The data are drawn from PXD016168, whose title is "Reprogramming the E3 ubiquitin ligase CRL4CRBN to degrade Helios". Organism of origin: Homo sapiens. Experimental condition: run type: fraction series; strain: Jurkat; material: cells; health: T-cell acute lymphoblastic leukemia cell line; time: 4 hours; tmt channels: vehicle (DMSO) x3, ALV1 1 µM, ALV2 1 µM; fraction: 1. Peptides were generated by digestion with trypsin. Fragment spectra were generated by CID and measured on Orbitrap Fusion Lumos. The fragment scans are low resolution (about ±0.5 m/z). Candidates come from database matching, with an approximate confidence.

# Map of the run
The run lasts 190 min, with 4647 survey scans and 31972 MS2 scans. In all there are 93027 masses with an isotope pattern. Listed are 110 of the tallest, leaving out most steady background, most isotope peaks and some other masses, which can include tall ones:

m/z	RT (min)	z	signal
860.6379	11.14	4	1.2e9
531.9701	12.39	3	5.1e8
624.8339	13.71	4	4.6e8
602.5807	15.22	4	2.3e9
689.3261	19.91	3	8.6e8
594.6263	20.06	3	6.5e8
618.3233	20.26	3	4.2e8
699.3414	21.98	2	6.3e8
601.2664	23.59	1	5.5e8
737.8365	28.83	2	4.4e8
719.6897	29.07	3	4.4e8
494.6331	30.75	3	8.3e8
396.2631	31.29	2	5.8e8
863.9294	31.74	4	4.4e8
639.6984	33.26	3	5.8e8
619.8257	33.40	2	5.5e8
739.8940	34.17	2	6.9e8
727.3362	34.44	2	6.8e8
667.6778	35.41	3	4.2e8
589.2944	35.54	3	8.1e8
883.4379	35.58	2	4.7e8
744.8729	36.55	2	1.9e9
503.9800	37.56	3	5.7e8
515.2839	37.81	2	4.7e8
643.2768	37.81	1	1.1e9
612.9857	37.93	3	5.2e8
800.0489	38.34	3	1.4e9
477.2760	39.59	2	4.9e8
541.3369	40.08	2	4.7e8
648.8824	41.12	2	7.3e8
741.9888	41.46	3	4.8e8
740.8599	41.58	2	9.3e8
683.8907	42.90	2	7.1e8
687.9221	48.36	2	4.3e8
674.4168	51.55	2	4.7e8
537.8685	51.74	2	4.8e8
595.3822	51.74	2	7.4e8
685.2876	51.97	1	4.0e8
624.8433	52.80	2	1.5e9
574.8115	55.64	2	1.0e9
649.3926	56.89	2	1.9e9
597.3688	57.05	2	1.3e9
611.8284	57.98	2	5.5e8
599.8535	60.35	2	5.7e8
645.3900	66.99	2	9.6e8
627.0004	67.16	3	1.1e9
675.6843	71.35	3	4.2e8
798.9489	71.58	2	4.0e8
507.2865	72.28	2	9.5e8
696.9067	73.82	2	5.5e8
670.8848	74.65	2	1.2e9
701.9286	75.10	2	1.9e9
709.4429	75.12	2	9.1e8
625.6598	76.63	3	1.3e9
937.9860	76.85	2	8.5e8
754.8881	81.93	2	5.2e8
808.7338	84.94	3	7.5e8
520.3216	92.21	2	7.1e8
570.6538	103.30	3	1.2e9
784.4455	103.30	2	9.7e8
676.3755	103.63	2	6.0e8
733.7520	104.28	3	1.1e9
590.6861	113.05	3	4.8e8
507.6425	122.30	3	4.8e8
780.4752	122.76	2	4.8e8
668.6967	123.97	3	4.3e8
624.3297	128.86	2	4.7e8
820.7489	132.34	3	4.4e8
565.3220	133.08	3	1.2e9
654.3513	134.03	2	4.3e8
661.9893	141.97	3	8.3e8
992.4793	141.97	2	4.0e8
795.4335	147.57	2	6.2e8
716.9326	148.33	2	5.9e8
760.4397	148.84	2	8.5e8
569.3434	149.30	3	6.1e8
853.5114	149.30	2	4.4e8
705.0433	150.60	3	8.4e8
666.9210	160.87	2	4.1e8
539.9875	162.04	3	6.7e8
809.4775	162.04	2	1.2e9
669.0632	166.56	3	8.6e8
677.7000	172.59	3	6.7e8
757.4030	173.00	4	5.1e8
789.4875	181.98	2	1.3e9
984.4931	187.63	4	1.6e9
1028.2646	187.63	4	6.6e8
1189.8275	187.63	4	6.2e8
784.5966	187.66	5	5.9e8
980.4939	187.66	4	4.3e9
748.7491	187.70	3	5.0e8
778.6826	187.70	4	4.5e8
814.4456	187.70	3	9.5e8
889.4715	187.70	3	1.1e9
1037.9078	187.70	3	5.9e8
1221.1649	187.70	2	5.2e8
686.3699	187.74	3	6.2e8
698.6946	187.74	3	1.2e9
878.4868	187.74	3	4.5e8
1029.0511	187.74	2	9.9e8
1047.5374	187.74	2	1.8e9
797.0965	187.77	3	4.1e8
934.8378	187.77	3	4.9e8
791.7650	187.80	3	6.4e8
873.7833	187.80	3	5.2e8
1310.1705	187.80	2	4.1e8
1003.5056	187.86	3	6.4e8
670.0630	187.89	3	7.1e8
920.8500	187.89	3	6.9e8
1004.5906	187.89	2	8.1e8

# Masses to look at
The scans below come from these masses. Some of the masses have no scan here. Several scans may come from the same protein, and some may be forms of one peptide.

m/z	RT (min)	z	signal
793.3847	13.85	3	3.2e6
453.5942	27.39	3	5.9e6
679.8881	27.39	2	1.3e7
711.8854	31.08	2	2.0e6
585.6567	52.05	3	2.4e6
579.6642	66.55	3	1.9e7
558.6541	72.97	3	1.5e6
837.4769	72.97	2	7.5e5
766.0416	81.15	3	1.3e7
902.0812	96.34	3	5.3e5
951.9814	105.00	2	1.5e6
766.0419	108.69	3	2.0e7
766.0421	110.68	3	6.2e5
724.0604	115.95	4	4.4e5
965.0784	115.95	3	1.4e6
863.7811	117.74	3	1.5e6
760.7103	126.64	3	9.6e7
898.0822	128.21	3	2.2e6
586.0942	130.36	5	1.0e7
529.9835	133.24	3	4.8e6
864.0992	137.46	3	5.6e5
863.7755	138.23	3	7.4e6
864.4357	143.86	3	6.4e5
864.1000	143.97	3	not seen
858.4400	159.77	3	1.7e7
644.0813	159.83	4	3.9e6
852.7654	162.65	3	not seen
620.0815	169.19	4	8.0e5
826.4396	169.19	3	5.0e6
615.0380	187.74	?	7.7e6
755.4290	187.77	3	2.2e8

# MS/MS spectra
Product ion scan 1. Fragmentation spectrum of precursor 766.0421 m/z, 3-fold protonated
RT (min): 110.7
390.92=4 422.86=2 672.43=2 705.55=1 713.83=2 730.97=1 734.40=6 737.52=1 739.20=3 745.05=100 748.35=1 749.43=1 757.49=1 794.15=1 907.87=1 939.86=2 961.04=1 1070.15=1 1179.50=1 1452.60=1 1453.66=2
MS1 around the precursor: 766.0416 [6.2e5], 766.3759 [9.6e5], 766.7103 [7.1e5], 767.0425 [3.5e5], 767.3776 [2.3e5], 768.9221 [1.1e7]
Match: [TMT6plex]-M[Oxidation]VRPDNC[Carbamidomethyl]PEELYQLMR
Assignment confidence: 90%
Protein: Tyrosine-protein kinase Lck (LCK, P06239)
Labelled peaks: 422.86 [b5++], 1452.60 [y11+]

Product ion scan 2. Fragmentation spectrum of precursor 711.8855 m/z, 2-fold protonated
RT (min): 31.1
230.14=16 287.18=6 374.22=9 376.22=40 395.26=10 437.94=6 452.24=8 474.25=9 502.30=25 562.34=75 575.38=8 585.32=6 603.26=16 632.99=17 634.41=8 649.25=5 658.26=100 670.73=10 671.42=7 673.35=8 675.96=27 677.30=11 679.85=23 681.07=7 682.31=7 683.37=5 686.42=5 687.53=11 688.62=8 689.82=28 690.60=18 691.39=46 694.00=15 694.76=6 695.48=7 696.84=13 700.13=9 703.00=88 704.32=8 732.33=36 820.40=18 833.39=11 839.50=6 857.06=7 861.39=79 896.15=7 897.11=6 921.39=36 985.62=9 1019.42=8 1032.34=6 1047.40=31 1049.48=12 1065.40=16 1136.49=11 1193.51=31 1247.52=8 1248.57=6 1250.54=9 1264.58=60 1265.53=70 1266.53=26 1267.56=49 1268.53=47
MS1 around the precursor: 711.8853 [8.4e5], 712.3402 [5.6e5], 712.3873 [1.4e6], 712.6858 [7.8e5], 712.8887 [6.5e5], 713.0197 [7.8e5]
Match: [TMT6plex]-GSQTEEWK[TMT6plex]
Assignment confidence: 99%
Protein: Zinc finger MYM-type protein 3 (ZMYM3, Q14202)
Labelled peaks: 287.18 [b1+], 374.22 [b2+], 376.22 [y1+], 452.24 [y5-H2O++], 474.25 [a3+], 502.30 [b3+], 562.34 [y2+], 575.38 [a4+], 585.32 [b4-H2O+], 603.26 [b4+], 673.35 [y3-H2O+], 691.39 [y3+], 703.00 [precursor-H2O++], 704.32 [a5+], 732.33 [b5+], 820.40 [y4+], 833.39 [a6+], 861.39 [b6+], 921.39 [y5+], 1019.42 [a7+], 1047.40 [b7+], 1049.48 [y6+], 1136.49 [y7+]

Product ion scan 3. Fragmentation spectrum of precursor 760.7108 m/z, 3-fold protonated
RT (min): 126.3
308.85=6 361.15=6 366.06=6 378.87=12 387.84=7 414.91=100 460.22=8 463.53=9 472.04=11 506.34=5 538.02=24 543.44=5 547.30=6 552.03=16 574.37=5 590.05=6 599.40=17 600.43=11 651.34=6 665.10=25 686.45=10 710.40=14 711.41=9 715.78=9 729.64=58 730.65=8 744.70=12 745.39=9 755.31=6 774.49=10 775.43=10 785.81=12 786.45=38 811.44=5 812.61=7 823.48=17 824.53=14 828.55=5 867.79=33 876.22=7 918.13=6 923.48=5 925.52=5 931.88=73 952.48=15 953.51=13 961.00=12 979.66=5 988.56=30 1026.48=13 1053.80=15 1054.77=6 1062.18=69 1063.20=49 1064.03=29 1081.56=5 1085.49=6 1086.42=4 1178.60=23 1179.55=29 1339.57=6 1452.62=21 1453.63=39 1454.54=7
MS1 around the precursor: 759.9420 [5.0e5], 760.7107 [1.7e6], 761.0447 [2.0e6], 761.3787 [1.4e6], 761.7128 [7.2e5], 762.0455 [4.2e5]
Match: [TMT6plex]-MVRPDNC[Carbamidomethyl]PEELYQLMR
Assignment confidence: 99%
Protein: Tyrosine-protein kinase Lck (LCK, P06239)
Labelled peaks: 308.85 [b3++], 361.15 [b1+], 414.91 [b5++], 460.22 [b2+], 472.04 [b6++], 547.30 [y4+], 552.03 [b7++], 590.05 [y9++], 599.40 [b3-NH3+], 665.10 [b9++], 710.40 [y5+], 729.64 [b10++], 785.81 [b11++], 811.44 [b5-NH3+], 823.48 [y6+], 828.55 [b5+], 867.79 [b12++], 925.52 [b6-NH3+], 931.88 [b13++], 952.48 [y7+], 1053.80 [b15++], 1081.56 [y8+], 1085.49 [b7-NH3+], 1086.42 [b7-NH3+ iso1], 1178.60 [y9+], 1452.62 [y11+]

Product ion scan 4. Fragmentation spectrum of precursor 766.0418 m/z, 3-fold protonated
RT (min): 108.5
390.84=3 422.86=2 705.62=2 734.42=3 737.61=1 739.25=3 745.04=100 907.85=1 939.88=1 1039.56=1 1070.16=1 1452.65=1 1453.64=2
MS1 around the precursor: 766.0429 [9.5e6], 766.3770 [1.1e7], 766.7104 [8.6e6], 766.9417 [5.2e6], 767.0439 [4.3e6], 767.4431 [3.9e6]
Match: [TMT6plex]-M[Oxidation]VRPDNC[Carbamidomethyl]PEELYQLMR
Assignment confidence: 60%
Protein: Tyrosine-protein kinase Lck (LCK, P06239), if the peptide is right
Labelled peaks: 422.86 [b5++], 1452.65 [y11+]

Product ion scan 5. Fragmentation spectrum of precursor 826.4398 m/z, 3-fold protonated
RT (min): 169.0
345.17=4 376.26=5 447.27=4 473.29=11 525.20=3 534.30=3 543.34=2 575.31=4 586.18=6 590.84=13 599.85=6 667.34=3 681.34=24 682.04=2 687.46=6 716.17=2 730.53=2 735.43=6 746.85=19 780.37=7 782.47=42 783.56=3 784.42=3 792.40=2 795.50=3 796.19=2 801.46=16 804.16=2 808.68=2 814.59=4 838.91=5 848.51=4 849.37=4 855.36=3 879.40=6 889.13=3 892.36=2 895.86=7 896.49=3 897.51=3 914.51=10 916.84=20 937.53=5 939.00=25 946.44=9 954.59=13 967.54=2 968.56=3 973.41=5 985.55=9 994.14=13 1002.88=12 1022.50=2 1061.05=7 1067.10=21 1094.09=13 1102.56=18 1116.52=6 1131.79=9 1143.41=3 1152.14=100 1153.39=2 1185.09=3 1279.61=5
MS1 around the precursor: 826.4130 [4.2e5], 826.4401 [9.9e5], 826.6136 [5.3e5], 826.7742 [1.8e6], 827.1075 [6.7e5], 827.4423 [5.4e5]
Match: [TMT6plex]-LTHSENSSLYMALNTLQAVR
Assignment confidence: 99%
Protein: Serine protease FAM111A (FAM111A, Q96PZ2)
Labelled peaks: 345.17 [y3+], 473.29 [y4+], 543.34 [b8++], 590.84 [b9-H2O++], 599.85 [b9++], 681.34 [b10++], 687.46 [y6+], 746.85 [b11++], 782.47 [b12++], 801.46 [y7+], 838.91 [b13++], 914.51 [y8+], 946.44 [b15++], 967.54 [y9-H2O+], 968.56 [y9-NH3+], 985.55 [y9+], 994.14 [b16-H2O++], 1002.88 [b16++], 1067.10 [b17++], 1102.56 [b18++], 1116.52 [y10+], 1152.14 [b19++], 1279.61 [y11+]

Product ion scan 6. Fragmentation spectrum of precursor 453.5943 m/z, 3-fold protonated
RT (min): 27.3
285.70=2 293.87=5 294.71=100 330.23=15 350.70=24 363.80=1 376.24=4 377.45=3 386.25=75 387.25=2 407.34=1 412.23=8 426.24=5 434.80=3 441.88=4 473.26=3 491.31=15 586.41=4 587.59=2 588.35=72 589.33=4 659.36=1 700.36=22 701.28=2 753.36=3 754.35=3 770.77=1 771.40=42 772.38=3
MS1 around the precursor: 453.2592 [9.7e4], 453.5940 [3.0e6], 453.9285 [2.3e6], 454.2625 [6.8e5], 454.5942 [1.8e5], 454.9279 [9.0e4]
Match: [TMT6plex]-GADINAPDK[TMT6plex]
Assignment confidence: 99%
Protein: Myotrophin (MTPN, P58546)
Labelled peaks: 293.87 [b4++], 294.71 [y3++], 330.23 [a2+ or y4++], 350.70 [b5++], 376.24 [y1+], 386.25 [b6++], 491.31 [y2+], 586.41 [b4+], 588.35 [y3+], 589.33 [y3+ iso1], 659.36 [y4+], 700.36 [b5+], 701.28 [b5+ iso1], 753.36 [b6-H2O+], 754.35 [b6-NH3+], 771.40 [b6+], 772.38 [b6+ iso1]

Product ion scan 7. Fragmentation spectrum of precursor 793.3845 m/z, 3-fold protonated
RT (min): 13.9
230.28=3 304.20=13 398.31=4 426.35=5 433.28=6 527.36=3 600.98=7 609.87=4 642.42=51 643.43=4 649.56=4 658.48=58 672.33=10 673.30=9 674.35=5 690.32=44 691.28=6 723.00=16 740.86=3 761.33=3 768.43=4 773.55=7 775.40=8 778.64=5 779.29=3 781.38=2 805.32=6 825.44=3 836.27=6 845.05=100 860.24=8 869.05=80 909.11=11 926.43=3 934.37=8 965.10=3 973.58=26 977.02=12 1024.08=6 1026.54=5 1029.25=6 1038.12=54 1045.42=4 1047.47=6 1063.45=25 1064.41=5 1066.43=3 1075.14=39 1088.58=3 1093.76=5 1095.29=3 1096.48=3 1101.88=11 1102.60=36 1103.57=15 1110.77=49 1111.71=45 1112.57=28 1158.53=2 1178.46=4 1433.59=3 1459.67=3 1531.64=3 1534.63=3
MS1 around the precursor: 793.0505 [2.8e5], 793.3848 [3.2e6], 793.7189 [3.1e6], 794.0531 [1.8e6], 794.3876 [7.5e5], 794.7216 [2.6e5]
Match: [TMT6plex]-PVTDSNK[TMT6plex]DEEDQEEER
Assignment confidence: 99%
Protein: Nucleolar complex protein 3 homolog (NOC3L, Q8WTT2)
Labelled peaks: 304.20 [y2+], 398.31 [a2+], 426.35 [b2+], 433.28 [y3+], 527.36 [b3+], 600.98 [b7++], 642.42 [b4+], 643.43 [b4+ iso1], 658.48 [b8++], 672.33 [y5-H2O+], 690.32 [y5+], 691.28 [y5+ iso1], 723.00 [b9++], 768.43 [y10++], 805.32 [y6+], 845.05 [b11++], 869.05 [y12++], 909.11 [b12++], 926.43 [y13++], 934.37 [y7+], 973.58 [b13++], 977.02 [y14++], 1026.54 [y15++], 1038.12 [b14++], 1045.42 [y8-H2O+], 1063.45 [y8+], 1064.41 [y8+ iso1], 1102.60 [b15++], 1178.46 [y9+]

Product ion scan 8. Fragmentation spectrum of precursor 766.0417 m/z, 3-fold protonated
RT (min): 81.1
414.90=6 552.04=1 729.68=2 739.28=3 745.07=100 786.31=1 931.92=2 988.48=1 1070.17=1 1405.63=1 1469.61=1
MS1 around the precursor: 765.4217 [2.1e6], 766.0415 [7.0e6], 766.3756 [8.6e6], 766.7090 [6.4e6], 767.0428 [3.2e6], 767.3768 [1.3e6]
Against scan 3, this peptide measures about 15.99 Da heavier. Shared peaks include that scan's b5++, b10++ and b13++.
Match: [TMT6plex]-MVRPDNC[Carbamidomethyl]PEELYQLM[Oxidation]R
Assignment confidence: 90%
Protein: Tyrosine-protein kinase Lck (LCK, P06239)
Labelled peaks: 414.90 [b5++], 729.68 [b10++], 931.92 [b13++]

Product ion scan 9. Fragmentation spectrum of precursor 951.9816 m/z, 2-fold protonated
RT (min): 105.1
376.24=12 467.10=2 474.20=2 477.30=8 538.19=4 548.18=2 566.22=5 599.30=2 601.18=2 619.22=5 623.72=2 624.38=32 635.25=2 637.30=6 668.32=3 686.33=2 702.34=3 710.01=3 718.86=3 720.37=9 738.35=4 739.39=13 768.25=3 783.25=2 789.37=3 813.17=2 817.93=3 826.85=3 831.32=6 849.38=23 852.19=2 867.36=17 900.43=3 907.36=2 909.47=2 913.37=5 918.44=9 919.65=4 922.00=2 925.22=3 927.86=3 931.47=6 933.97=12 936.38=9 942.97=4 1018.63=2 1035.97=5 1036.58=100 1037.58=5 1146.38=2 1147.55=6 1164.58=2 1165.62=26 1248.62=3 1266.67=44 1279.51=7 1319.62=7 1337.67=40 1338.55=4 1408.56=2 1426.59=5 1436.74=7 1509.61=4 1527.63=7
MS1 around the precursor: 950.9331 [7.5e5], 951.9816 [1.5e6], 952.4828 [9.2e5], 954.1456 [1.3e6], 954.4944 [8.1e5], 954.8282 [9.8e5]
Match: YSSEVATESPLDFTK[TMT6plex]
Assignment confidence: 99%
Protein: Nucleolar complex protein 3 homolog (NOC3L, Q8WTT2)
Labelled peaks: 376.24 [y1+], 467.10 [b4+], 477.30 [y2+], 538.19 [a5+], 548.18 [b5-H2O+], 566.22 [b5+], 619.22 [b6-H2O+], 624.38 [y3+], 637.30 [b6+], 718.86 [y11++], 720.37 [b7-H2O+], 738.35 [b7+], 739.39 [y4+], 849.38 [b8-H2O+], 867.36 [b8+], 931.47 [y6-H2O+], 936.38 [b9-H2O+], 942.97 [precursor-H2O++], 1018.63 [y7-H2O+], 1036.58 [y7+], 1037.58 [y7+ iso1], 1147.55 [y8-H2O+], 1164.58 [b11+], 1165.62 [y8+], 1248.62 [y9-H2O+], 1266.67 [y9+], 1279.51 [b12+], 1319.62 [y10-H2O+], 1337.67 [y10+], 1338.55 [y10+ iso1], 1408.56 [b13-H2O+], 1426.59 [b13+], 1436.74 [y11+], 1509.61 [b14-H2O+], 1527.63 [b14+]

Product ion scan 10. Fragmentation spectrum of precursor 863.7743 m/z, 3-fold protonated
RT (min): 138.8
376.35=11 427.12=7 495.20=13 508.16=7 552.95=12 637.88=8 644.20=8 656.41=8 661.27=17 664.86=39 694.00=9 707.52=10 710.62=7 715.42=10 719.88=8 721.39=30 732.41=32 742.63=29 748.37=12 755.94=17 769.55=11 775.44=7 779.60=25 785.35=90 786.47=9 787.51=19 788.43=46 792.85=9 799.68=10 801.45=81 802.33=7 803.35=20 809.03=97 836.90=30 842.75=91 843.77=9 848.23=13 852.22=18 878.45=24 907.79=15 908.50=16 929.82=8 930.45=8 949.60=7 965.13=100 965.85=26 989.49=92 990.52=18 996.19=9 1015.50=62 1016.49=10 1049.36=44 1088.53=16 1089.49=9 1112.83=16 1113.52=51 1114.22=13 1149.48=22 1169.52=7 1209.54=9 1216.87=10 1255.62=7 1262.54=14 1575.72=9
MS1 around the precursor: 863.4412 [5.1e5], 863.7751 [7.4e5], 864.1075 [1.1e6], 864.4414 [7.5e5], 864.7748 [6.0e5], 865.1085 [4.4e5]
Match: [TMT6plex]-LGAGQFGEVWM[Oxidation]GYYNGHTK[TMT6plex]
Assignment confidence: 90%
Protein: Tyrosine-protein kinase Lck (LCK, P06239)
Labelled peaks: 376.35 [y1+], 495.20 [b8++ or y10-H2O+++], 637.88 [b10++], 656.41 [b5+], 775.44 [a6+], 785.35 [y5+], 786.47 [y5+ iso1], 803.35 [b6+], 930.45 [y6-H2O+], 989.49 [b8+], 990.52 [b8+ iso1], 1088.53 [b9+], 1089.49 [b9+ iso1]

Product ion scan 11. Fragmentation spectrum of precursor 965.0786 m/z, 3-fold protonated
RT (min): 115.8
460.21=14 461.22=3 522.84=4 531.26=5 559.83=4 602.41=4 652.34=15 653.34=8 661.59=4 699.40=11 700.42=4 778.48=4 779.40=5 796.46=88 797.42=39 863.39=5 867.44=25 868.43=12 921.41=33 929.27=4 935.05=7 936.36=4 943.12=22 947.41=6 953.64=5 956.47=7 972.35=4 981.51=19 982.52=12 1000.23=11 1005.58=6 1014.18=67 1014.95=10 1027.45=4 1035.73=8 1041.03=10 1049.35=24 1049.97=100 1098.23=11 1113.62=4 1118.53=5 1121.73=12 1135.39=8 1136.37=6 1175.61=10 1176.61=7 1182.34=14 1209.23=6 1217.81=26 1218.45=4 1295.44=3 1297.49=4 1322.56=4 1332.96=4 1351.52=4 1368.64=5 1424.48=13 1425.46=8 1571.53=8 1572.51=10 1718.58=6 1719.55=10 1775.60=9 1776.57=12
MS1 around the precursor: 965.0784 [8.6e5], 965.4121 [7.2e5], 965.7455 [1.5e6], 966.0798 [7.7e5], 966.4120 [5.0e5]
Match: [TMT6plex]-FC[Carbamidomethyl]DC[Carbamidomethyl]C[Carbamidomethyl]YC[Carbamidomethyl]EFFGHNAPPAAPTSR
Assignment confidence: 99%
Protein: Protein FAM193B (FAM193B, Q96PV7)
Labelled peaks: 460.21 [y4+], 461.22 [y4+ iso1], 531.26 [y5+], 559.83 [y11++], 602.41 [y6+], 652.34 [b3+], 653.34 [b3+ iso1], 699.40 [y7+], 700.42 [y7+ iso1], 778.48 [y8-H2O+], 779.40 [y8-NH3+], 796.46 [y8+], 797.42 [y8+ iso1], 867.44 [y9+], 868.43 [y9+ iso1], 972.35 [b5+], 981.51 [y10+], 982.52 [y10+ iso1], 1014.18 [b13++], 1049.35 [b14++], 1098.23 [b15++], 1118.53 [y11+], 1121.73 [y19++], 1135.39 [b6+], 1136.37 [b6+ iso1], 1175.61 [y12+], 1176.61 [y12+ iso1], 1182.34 [b17++], 1217.81 [b18++], 1295.44 [b7+], 1322.56 [y13+], 1424.48 [b8+], 1425.46 [b8+ iso1], 1571.53 [b9+], 1572.51 [b9+ iso1], 1718.58 [b10+], 1775.60 [b11+], 1776.57 [b11+ iso1]

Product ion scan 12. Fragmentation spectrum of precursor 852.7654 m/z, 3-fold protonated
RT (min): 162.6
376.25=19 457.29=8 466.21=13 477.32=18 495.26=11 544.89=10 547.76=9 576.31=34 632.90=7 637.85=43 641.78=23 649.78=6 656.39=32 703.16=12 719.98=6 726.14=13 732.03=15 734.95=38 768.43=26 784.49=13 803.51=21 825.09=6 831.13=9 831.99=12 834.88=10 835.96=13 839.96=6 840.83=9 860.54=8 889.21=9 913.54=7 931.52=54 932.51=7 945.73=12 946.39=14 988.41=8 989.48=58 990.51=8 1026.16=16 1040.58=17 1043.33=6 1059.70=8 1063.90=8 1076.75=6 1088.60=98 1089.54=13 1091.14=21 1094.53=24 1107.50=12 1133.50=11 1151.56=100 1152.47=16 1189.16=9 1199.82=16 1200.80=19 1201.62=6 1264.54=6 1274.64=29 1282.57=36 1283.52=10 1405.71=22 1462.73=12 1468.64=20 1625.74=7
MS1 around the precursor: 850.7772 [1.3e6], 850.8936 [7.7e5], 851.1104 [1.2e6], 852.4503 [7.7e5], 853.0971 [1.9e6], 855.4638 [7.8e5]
Compared with scan 10, the neutral mass is about 33.03 Da lighter. The peaks in common include scan 10's b5+, b6+, b8+, b9+, b10++ and y1+.
Match: [TMT6plex]-LGAGQFGEVWMGYYN[Ammonia-loss]GHTK[TMT6plex]
Assignment confidence: 70%
Protein: Tyrosine-protein kinase Lck (LCK, P06239), if the peptide is right
Labelled peaks: 376.25 [y1+], 466.21 [y6++], 477.32 [y2+], 495.26 [b8++], 544.89 [b9++], 547.76 [y7++], 576.31 [y8++], 632.90 [y9-H2O++], 637.85 [b10++], 641.78 [y9++], 656.39 [b5+], 719.98 [y17+++], 732.03 [b12++], 734.95 [y10++], 768.43 [y5+], 784.49 [y11++], 803.51 [b6+], 839.96 [y12-H2O++], 860.54 [b7+], 913.54 [y6-H2O+], 931.52 [y6+], 932.51 [y6+ iso1], 989.48 [b8+], 990.51 [b8+ iso1], 1040.58 [b17++], 1043.33 [y16++], 1088.60 [b9+], 1089.54 [b9+ iso1], 1091.14 [b18++], 1094.53 [y7+], 1107.50 [y18++], 1133.50 [y8-H2O+], 1151.56 [y8+], 1152.47 [y8+ iso1], 1264.54 [y9-H2O+], 1274.64 [b10+], 1282.57 [y9+], 1283.52 [y9+ iso1], 1405.71 [b11+], 1462.73 [b12+], 1468.64 [y10+], 1625.74 [b13+]

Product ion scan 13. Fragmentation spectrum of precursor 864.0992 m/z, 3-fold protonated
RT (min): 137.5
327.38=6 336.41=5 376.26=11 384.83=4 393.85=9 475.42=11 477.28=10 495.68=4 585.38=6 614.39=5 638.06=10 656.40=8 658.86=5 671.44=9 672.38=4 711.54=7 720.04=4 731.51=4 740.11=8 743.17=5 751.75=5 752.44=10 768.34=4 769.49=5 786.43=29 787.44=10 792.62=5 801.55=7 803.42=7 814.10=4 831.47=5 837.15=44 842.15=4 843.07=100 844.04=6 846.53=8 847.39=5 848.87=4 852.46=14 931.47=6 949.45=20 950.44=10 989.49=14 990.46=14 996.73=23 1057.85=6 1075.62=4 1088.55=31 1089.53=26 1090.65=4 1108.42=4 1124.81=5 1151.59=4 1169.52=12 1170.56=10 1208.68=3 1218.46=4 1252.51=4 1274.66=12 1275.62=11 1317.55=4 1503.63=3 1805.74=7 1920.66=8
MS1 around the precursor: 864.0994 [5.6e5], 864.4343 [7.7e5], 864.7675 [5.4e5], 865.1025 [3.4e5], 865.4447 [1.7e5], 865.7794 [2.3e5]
Relative to scan 10, the neutral mass is about 0.97 Da heavier. Shared peaks include scan 10's b5+, b6+, b8+, b9+, b10++ and y1+.
Match: [TMT6plex]-LGAGQFGEVWM[Oxidation]GYYN[Deamidated]GHTK[TMT6plex]
Assignment confidence: 95%
Protein: Tyrosine-protein kinase Lck (LCK, P06239)
Labelled peaks: 336.41 [y4++], 376.26 [y1+], 393.85 [y5++], 475.42 [y6++], 477.28 [y2+], 585.38 [y8++], 614.39 [y3+], 638.06 [b10++], 656.40 [b5+], 658.86 [y9++], 671.44 [y4+], 672.38 [y4+ iso1], 711.54 [b11++], 751.75 [y10++], 768.34 [y5-H2O+], 786.43 [y5+], 787.44 [y5+ iso1], 801.55 [y11++], 803.42 [b6+], 931.47 [y6-H2O+], 949.45 [y6+], 950.44 [y6+ iso1], 989.49 [b8+], 1088.55 [b9+], 1089.53 [b9+ iso1], 1151.59 [y8-H2O+], 1169.52 [y8+], 1170.56 [y8+ iso1], 1274.66 [b10+], 1275.62 [b10+ iso1]

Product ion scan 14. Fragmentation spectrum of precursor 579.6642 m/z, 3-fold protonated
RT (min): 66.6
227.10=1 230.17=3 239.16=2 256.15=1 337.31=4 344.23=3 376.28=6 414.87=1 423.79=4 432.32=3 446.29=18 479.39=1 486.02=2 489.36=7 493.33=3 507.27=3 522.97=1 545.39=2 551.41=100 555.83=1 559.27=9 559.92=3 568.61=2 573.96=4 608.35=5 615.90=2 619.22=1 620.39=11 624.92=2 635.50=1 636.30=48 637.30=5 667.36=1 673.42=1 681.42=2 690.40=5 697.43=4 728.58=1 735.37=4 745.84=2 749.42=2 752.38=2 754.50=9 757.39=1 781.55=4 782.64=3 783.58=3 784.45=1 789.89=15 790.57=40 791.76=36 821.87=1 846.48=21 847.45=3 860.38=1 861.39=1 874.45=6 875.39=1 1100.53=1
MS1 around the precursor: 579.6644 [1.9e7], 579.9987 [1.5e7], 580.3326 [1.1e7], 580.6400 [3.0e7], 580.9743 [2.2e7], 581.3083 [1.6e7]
Match: [TMT6plex]-NYEVRPEMLK[TMT6plex]
Assignment confidence: 99%
Protein: Nucleolar complex protein 3 homolog (NOC3L, Q8WTT2)
Labelled peaks: 344.23 [b1+], 376.28 [y1+], 423.79 [y5++], 446.29 [b5++], 489.36 [y2+], 507.27 [b2+], 551.41 [y7++], 559.27 [b7++], 608.35 [a3+], 620.39 [y3+], 636.30 [b3+], 637.30 [b3+ iso1], 697.43 [y9++], 735.37 [b4+], 749.42 [y4+], 846.48 [y5+], 847.45 [y5+ iso1], 874.45 [b5-NH3+], 875.39 [b5-NH3+ iso1]

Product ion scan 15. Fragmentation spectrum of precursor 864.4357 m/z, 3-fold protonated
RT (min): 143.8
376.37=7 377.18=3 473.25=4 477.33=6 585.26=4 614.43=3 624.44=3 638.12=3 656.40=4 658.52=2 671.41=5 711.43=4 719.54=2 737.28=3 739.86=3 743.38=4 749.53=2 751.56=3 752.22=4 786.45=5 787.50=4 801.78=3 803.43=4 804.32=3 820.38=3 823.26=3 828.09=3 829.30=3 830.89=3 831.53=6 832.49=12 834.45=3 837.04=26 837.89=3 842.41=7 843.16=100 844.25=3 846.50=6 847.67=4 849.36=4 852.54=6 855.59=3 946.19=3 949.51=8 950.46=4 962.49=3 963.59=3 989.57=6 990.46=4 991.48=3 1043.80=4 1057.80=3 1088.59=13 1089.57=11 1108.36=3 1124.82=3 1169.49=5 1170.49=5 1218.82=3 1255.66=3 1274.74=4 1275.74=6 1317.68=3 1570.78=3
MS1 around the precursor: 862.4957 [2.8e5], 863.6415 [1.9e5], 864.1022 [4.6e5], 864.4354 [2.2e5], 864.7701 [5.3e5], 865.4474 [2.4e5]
Match: [TMT6plex]-LGAGQFGEVWM[Oxidation]GYYN[Deamidated]GHTK[TMT6plex] isolated at M+1
Assignment confidence: 90%
Protein: Tyrosine-protein kinase Lck (LCK, P06239)
Labelled peaks: 376.37 [y1+], 377.18 [y1+ iso1], 477.33 [y2+], 585.26 [y8++], 614.43 [y3+], 656.40 [b5+], 671.41 [y4+], 711.43 [b11++], 739.86 [b12++], 803.43 [b6+], 832.49 [a7+], 949.51 [y6+], 950.46 [y6+ iso1], 989.57 [b8+], 990.46 [b8+ iso1], 1088.59 [b9+], 1089.57 [b9+ iso1], 1169.49 [y8+], 1274.74 [b10+]

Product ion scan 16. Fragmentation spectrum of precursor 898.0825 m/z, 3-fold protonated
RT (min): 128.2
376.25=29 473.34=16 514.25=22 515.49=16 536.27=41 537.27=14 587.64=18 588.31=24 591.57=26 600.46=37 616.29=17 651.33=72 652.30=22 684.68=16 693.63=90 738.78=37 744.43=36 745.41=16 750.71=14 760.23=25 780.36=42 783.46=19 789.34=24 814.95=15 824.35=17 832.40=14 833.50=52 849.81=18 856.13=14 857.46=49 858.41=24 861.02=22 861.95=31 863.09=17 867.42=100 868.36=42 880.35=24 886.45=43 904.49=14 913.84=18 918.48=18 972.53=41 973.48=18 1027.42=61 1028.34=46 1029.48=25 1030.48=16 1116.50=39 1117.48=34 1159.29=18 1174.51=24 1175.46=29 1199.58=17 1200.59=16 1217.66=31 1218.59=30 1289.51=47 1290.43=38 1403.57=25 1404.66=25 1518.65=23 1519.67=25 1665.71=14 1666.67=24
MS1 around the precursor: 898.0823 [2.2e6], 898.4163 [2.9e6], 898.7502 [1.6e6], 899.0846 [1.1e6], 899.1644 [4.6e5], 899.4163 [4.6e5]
Match: [TMT6plex]-GVTEQLDGSTWDFC[Carbamidomethyl]SEDC[Carbamidomethyl]K[TMT6plex]
Assignment confidence: 99%
Protein: Zinc finger MYM-type protein 3 (ZMYM3, Q14202)
Labelled peaks: 376.25 [y1+], 514.25 [y6++], 536.27 [y2+], 537.27 [y2+ iso1], 587.64 [y7++], 600.46 [b10-H2O++], 616.29 [b4+], 651.33 [y3+], 652.30 [y3+ iso1], 693.63 [b11-H2O++], 738.78 [y9++], 744.43 [b5+], 745.41 [b5+ iso1], 760.23 [b12++], 780.36 [y4+], 832.40 [y11++], 833.50 [b13++], 857.46 [b6+], 858.41 [b6+ iso1], 861.02 [y12++], 867.42 [y5+], 868.36 [y5+ iso1], 904.49 [b14-H2O++], 913.84 [b14++], 918.48 [y13++], 972.53 [b7+], 973.48 [b7+ iso1], 1027.42 [y6+], 1028.34 [y6+ iso1], 1116.50 [b9+], 1117.48 [b9+ iso1], 1159.29 [b18++], 1174.51 [y7+], 1199.58 [b10-H2O+], 1200.59 [b10-H2O+ iso1], 1217.66 [b10+], 1218.59 [b10+ iso1], 1289.51 [y8+], 1290.43 [y8+ iso1], 1403.57 [b11+], 1404.66 [b11+ iso1], 1518.65 [b12+], 1519.67 [b12+ iso1], 1665.71 [b13+]

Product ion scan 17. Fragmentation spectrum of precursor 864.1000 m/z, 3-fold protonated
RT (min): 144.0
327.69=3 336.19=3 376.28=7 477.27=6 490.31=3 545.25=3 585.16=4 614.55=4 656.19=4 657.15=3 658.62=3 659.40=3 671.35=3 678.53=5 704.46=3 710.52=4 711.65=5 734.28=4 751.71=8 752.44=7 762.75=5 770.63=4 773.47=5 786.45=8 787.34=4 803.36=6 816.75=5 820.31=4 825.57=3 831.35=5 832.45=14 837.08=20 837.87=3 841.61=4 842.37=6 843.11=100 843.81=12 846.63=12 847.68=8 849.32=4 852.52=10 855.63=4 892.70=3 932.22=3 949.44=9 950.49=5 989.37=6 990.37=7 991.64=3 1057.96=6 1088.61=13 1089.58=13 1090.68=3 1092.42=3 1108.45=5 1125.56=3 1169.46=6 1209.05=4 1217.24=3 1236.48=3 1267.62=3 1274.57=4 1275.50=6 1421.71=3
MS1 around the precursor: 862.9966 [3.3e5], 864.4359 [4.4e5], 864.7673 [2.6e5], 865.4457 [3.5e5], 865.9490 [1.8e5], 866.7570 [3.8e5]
The same precursor as scan 13, but 7 min later. Recurring here: scan 13's b10+, y1+, y2+, y4+, y5+, y6+, y8+ and y10++.
Match: [TMT6plex]-LGAGQFGEVWM[Oxidation]GYYN[Deamidated]GHTK[TMT6plex]
Assignment confidence: 98%
Protein: Tyrosine-protein kinase Lck (LCK, P06239)
Labelled peaks: 376.28 [y1+], 477.27 [y2+], 671.35 [y4+], 751.71 [y10++], 786.45 [y5+], 787.34 [y5+ iso1], 803.36 [b6+], 832.45 [a7+], 949.44 [y6+], 950.49 [y6+ iso1], 1088.61 [b9+], 1169.46 [y8+], 1274.57 [b10+], 1421.71 [b11+]

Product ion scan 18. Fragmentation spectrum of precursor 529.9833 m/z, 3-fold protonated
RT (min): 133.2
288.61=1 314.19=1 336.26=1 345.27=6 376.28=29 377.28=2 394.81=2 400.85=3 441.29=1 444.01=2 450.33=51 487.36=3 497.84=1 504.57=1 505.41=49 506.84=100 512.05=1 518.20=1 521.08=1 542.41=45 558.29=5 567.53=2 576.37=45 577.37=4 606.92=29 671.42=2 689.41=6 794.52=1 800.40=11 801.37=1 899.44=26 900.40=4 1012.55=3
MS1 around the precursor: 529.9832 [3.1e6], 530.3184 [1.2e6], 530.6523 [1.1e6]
Match: [TMT6plex]-DGDVLAVIAEK[TMT6plex]
Assignment confidence: 99%
Protein: WD repeat-containing protein 19 (WDR19, Q8NEZ3)
Labelled peaks: 376.28 [y1+], 377.28 [y1+ iso1], 394.81 [y5++], 400.85 [b6++], 450.33 [b7++], 505.41 [y2+], 506.84 [b8++], 542.41 [b9++], 558.29 [y3-H2O+], 576.37 [y3+], 577.37 [y3+ iso1], 606.92 [b10++], 689.41 [y4+], 800.40 [b6+], 801.37 [b6+ iso1], 899.44 [b7+], 900.40 [b7+ iso1], 1012.55 [b8+]

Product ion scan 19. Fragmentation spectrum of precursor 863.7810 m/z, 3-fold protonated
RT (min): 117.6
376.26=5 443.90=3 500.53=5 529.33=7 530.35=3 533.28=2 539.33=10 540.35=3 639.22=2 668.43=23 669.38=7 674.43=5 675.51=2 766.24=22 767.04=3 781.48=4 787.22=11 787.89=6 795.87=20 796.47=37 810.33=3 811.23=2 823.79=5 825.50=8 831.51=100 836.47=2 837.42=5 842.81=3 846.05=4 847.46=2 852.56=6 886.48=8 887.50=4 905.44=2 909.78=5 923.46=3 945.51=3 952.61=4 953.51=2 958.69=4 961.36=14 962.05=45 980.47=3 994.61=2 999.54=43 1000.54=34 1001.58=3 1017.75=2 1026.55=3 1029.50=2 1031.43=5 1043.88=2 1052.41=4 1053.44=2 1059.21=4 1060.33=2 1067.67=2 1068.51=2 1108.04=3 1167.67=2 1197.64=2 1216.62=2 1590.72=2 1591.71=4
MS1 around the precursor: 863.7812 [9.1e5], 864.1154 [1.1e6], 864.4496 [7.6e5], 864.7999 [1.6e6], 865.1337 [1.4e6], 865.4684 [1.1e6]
Match: [TMT6plex]-ANNPPYLPPEAEDGNIEYK[TMT6plex]
Assignment confidence: 99%
Protein: GTP-binding protein 2 (GTPBP2, Q9BX10)
Labelled peaks: 376.26 [y1+], 529.33 [b3+], 539.33 [y2+], 540.35 [y2+ iso1], 668.43 [y3+], 669.38 [y3+ iso1], 781.48 [y4+], 787.22 [y12-H2O++ or y12-NH3++], 795.87 [y12++], 852.56 [y13++], 886.48 [b6+], 887.50 [b6+ iso1], 961.36 [b16++], 999.54 [b7+], 1000.54 [b7+ iso1], 1067.67 [y7+], 1590.72 [y12+]

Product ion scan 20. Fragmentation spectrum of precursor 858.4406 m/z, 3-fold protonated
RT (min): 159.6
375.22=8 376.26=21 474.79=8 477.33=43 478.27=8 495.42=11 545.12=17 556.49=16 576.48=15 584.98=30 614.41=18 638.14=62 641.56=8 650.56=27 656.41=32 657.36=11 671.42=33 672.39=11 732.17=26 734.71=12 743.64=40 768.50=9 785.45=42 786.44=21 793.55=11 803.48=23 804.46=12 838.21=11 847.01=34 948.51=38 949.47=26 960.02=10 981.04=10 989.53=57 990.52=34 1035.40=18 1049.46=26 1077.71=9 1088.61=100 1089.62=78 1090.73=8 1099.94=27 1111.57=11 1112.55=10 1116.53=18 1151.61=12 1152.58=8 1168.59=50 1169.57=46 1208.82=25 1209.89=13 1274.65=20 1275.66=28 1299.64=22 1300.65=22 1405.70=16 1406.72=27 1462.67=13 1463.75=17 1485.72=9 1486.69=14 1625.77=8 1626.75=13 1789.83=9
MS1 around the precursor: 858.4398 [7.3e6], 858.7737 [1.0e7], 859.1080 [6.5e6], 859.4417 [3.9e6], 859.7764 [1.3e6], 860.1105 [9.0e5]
Compared with scan 10, the neutral mass is about 16.00 Da lighter. Shared peaks include scan 10's b5+, b6+, b8+, b9+, b10++, y1+ and y5+.
Match: [TMT6plex]-LGAGQFGEVWMGYYNGHTK[TMT6plex]
Assignment confidence: 99%
Protein: Tyrosine-protein kinase Lck (LCK, P06239)
Labelled peaks: 376.26 [y1+], 474.79 [y6++], 477.33 [y2+], 478.27 [y2+ iso1], 495.42 [b8++], 545.12 [b9++], 556.49 [y7++], 584.98 [y8++], 614.41 [y3+], 638.14 [b10++], 641.56 [y9-H2O++], 650.56 [y9++], 656.41 [b5+], 657.36 [b5+ iso1], 671.42 [y4+], 672.39 [y4+ iso1], 732.17 [b12++], 743.64 [y10++], 768.50 [y5-NH3+], 785.45 [y5+], 803.48 [b6+], 804.46 [b6+ iso1], 948.51 [y6+], 949.47 [y6+ iso1], 989.53 [b8+], 990.52 [b8+ iso1], 1049.46 [b17++], 1088.61 [b9+], 1089.62 [b9+ iso1], 1099.94 [b18++], 1111.57 [y7+], 1116.53 [y18++], 1151.61 [y8-NH3+], 1152.58 [y8-NH3+ iso1], 1168.59 [y8+], 1169.57 [y8+ iso1], 1274.65 [b10+], 1299.64 [y9+], 1300.65 [y9+ iso1], 1405.70 [b11+], 1462.67 [b12+], 1485.72 [y10+], 1625.77 [b13+]

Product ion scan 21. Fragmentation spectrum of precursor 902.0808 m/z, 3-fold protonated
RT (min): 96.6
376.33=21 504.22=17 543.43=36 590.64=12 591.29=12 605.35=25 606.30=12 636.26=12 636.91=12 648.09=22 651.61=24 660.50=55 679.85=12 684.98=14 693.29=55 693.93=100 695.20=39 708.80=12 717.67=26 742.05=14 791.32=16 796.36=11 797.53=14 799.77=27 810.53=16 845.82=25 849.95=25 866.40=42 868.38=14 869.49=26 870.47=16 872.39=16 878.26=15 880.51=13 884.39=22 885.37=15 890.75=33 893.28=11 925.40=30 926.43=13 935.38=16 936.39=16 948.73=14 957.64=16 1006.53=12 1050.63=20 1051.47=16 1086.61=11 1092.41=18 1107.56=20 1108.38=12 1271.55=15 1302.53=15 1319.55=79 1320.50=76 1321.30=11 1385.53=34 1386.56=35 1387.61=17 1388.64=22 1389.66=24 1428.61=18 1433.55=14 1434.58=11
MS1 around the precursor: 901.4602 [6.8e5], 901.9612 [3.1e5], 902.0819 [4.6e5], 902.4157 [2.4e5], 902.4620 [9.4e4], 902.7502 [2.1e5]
Match: [TMT6plex]-HENSVEC[Carbamidomethyl]WNPDTNTWTSLER
Assignment confidence: 99%
Protein: Kelch-like protein 28 (KLHL28, Q9NXS3)
Labelled peaks: 504.22 [y4+], 543.43 [b7++], 605.35 [y5+], 606.30 [y5+ iso1], 636.26 [b8++], 660.50 [y11++], 693.29 [b9++], 742.05 [b10++], 791.32 [y6+], 796.36 [b5+], 799.77 [b11++], 810.53 [y13++], 849.95 [b12++], 890.75 [y14++], 925.40 [b6+], 926.43 [b6+ iso1], 957.64 [b14++], 1006.53 [y8+], 1050.63 [b15++], 1107.56 [y9+], 1108.38 [y9+ iso1], 1271.55 [b8+], 1302.53 [y11-NH3+], 1319.55 [y11+], 1320.50 [y11+ iso1], 1385.53 [b9+], 1386.56 [b9+ iso1], 1433.55 [y12+], 1434.58 [y12+ iso1]

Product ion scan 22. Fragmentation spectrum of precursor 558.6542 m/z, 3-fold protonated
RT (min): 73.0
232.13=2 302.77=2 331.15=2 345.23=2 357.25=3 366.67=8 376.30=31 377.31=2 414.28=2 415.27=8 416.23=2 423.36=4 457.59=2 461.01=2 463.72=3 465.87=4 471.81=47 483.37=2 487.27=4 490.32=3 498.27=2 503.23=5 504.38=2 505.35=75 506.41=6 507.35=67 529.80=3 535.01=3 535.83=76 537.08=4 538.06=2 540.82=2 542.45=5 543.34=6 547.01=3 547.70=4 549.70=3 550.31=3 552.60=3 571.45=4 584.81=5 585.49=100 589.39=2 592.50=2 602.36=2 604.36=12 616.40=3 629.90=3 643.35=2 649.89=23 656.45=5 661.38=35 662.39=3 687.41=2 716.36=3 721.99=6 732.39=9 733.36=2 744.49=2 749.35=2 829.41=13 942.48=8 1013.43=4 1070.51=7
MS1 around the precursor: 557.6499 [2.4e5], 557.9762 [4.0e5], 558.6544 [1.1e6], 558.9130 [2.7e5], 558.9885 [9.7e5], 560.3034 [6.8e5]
Match: [TMT6plex]-DQDQIIAGVEK[TMT6plex]
Assignment confidence: 99%
Protein: PHD finger protein 20-like protein 1 (PHF20L1, A8MW92)
Labelled peaks: 331.15 [y4++], 345.23 [b1+], 366.67 [y5++], 376.30 [y1+], 377.31 [y1+ iso1], 423.36 [y6++], 471.81 [b6++], 487.27 [y2-H2O+], 498.27 [b7-H2O++], 505.35 [y2+], 506.41 [y2+ iso1], 507.35 [b7++], 535.83 [b8++], 585.49 [b9++], 604.36 [y3+], 643.35 [y4-H2O+], 649.89 [b10++], 661.38 [y4+], 662.39 [y4+ iso1], 716.36 [b4+], 732.39 [y5+], 733.36 [y5+ iso1], 829.41 [b5+], 942.48 [b6+], 1013.43 [b7+], 1070.51 [b8+]

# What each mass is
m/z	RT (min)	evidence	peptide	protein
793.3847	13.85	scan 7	[TMT6plex]-PVTDSNK[TMT6plex]DEEDQEEER	NOC3L
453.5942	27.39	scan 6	[TMT6plex]-GADINAPDK[TMT6plex]	MTPN
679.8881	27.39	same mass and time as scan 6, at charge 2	[TMT6plex]-GADINAPDK[TMT6plex]	MTPN
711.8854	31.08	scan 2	[TMT6plex]-GSQTEEWK[TMT6plex]	ZMYM3
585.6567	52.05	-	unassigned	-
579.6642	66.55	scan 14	[TMT6plex]-NYEVRPEMLK[TMT6plex]	NOC3L
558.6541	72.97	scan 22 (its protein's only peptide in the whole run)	[TMT6plex]-DQDQIIAGVEK[TMT6plex]	PHF20L1 (rests on one peptide)
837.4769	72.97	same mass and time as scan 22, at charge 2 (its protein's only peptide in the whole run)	[TMT6plex]-DQDQIIAGVEK[TMT6plex]	PHF20L1 (rests on one peptide)
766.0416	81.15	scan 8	[TMT6plex]-MVRPDNC[Carbamidomethyl]PEELYQLM[Oxidation]R	LCK
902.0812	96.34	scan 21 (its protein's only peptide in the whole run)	[TMT6plex]-HENSVEC[Carbamidomethyl]WNPDTNTWTSLER	KLHL28 (rests on one peptide)
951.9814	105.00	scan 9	YSSEVATESPLDFTK[TMT6plex]	NOC3L
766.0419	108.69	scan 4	[TMT6plex]-M[Oxidation]VRPDNC[Carbamidomethyl]PEELYQLMR (uncertain)	LCK, if the peptide is right
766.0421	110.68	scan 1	[TMT6plex]-M[Oxidation]VRPDNC[Carbamidomethyl]PEELYQLMR	LCK
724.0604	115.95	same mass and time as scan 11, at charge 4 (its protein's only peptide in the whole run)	[TMT6plex]-FC[Carbamidomethyl]DC[Carbamidomethyl]C[Carbamidomethyl]YC[Carbamidomethyl]EFFGHNAPPAAPTSR	FAM193B (rests on one peptide)
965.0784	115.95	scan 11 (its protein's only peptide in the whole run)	[TMT6plex]-FC[Carbamidomethyl]DC[Carbamidomethyl]C[Carbamidomethyl]YC[Carbamidomethyl]EFFGHNAPPAAPTSR	FAM193B (rests on one peptide)
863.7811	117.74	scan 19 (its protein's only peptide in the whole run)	[TMT6plex]-ANNPPYLPPEAEDGNIEYK[TMT6plex]	GTPBP2 (rests on one peptide)
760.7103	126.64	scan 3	[TMT6plex]-MVRPDNC[Carbamidomethyl]PEELYQLMR	LCK
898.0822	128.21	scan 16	[TMT6plex]-GVTEQLDGSTWDFC[Carbamidomethyl]SEDC[Carbamidomethyl]K[TMT6plex]	ZMYM3
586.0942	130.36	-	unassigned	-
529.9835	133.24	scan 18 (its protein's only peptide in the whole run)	[TMT6plex]-DGDVLAVIAEK[TMT6plex]	WDR19 (rests on one peptide)
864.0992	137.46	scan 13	[TMT6plex]-LGAGQFGEVWM[Oxidation]GYYN[Deamidated]GHTK[TMT6plex]	LCK
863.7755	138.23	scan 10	[TMT6plex]-LGAGQFGEVWM[Oxidation]GYYNGHTK[TMT6plex]	LCK
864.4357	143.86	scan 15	[TMT6plex]-LGAGQFGEVWM[Oxidation]GYYN[Deamidated]GHTK[TMT6plex] isolated at M+1	LCK
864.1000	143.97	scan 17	[TMT6plex]-LGAGQFGEVWM[Oxidation]GYYN[Deamidated]GHTK[TMT6plex]	LCK
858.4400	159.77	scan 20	[TMT6plex]-LGAGQFGEVWMGYYNGHTK[TMT6plex]	LCK
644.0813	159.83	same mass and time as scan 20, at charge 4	[TMT6plex]-LGAGQFGEVWMGYYNGHTK[TMT6plex]	LCK
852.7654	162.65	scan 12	[TMT6plex]-LGAGQFGEVWMGYYN[Ammonia-loss]GHTK[TMT6plex] (uncertain)	LCK, if the peptide is right
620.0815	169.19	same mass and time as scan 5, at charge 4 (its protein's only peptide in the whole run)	[TMT6plex]-LTHSENSSLYMALNTLQAVR	FAM111A (rests on one peptide)
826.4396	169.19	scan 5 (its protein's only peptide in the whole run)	[TMT6plex]-LTHSENSSLYMALNTLQAVR	FAM111A (rests on one peptide)
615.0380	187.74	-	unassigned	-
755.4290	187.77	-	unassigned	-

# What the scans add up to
- Scans 1, 3, 8, 10, 13, 15, 17 and 20: 2 peptides of Tyrosine-protein kinase Lck (LCK, P06239). These scans cover residues 251-269 and 459-474 of its 509 residues. Scans 4 and 12 may belong here too.
- Scans 2 and 16: 2 peptides of Zinc finger MYM-type protein 3 (ZMYM3, Q14202). These scans cover residues 689-707 and 854-861 of its 1370 residues.
- Scans 7, 9 and 14: 3 peptides of Nucleolar complex protein 3 homolog (NOC3L, Q8WTT2). These scans cover residues 169-184, 413-422 and 779-793 of its 800 residues.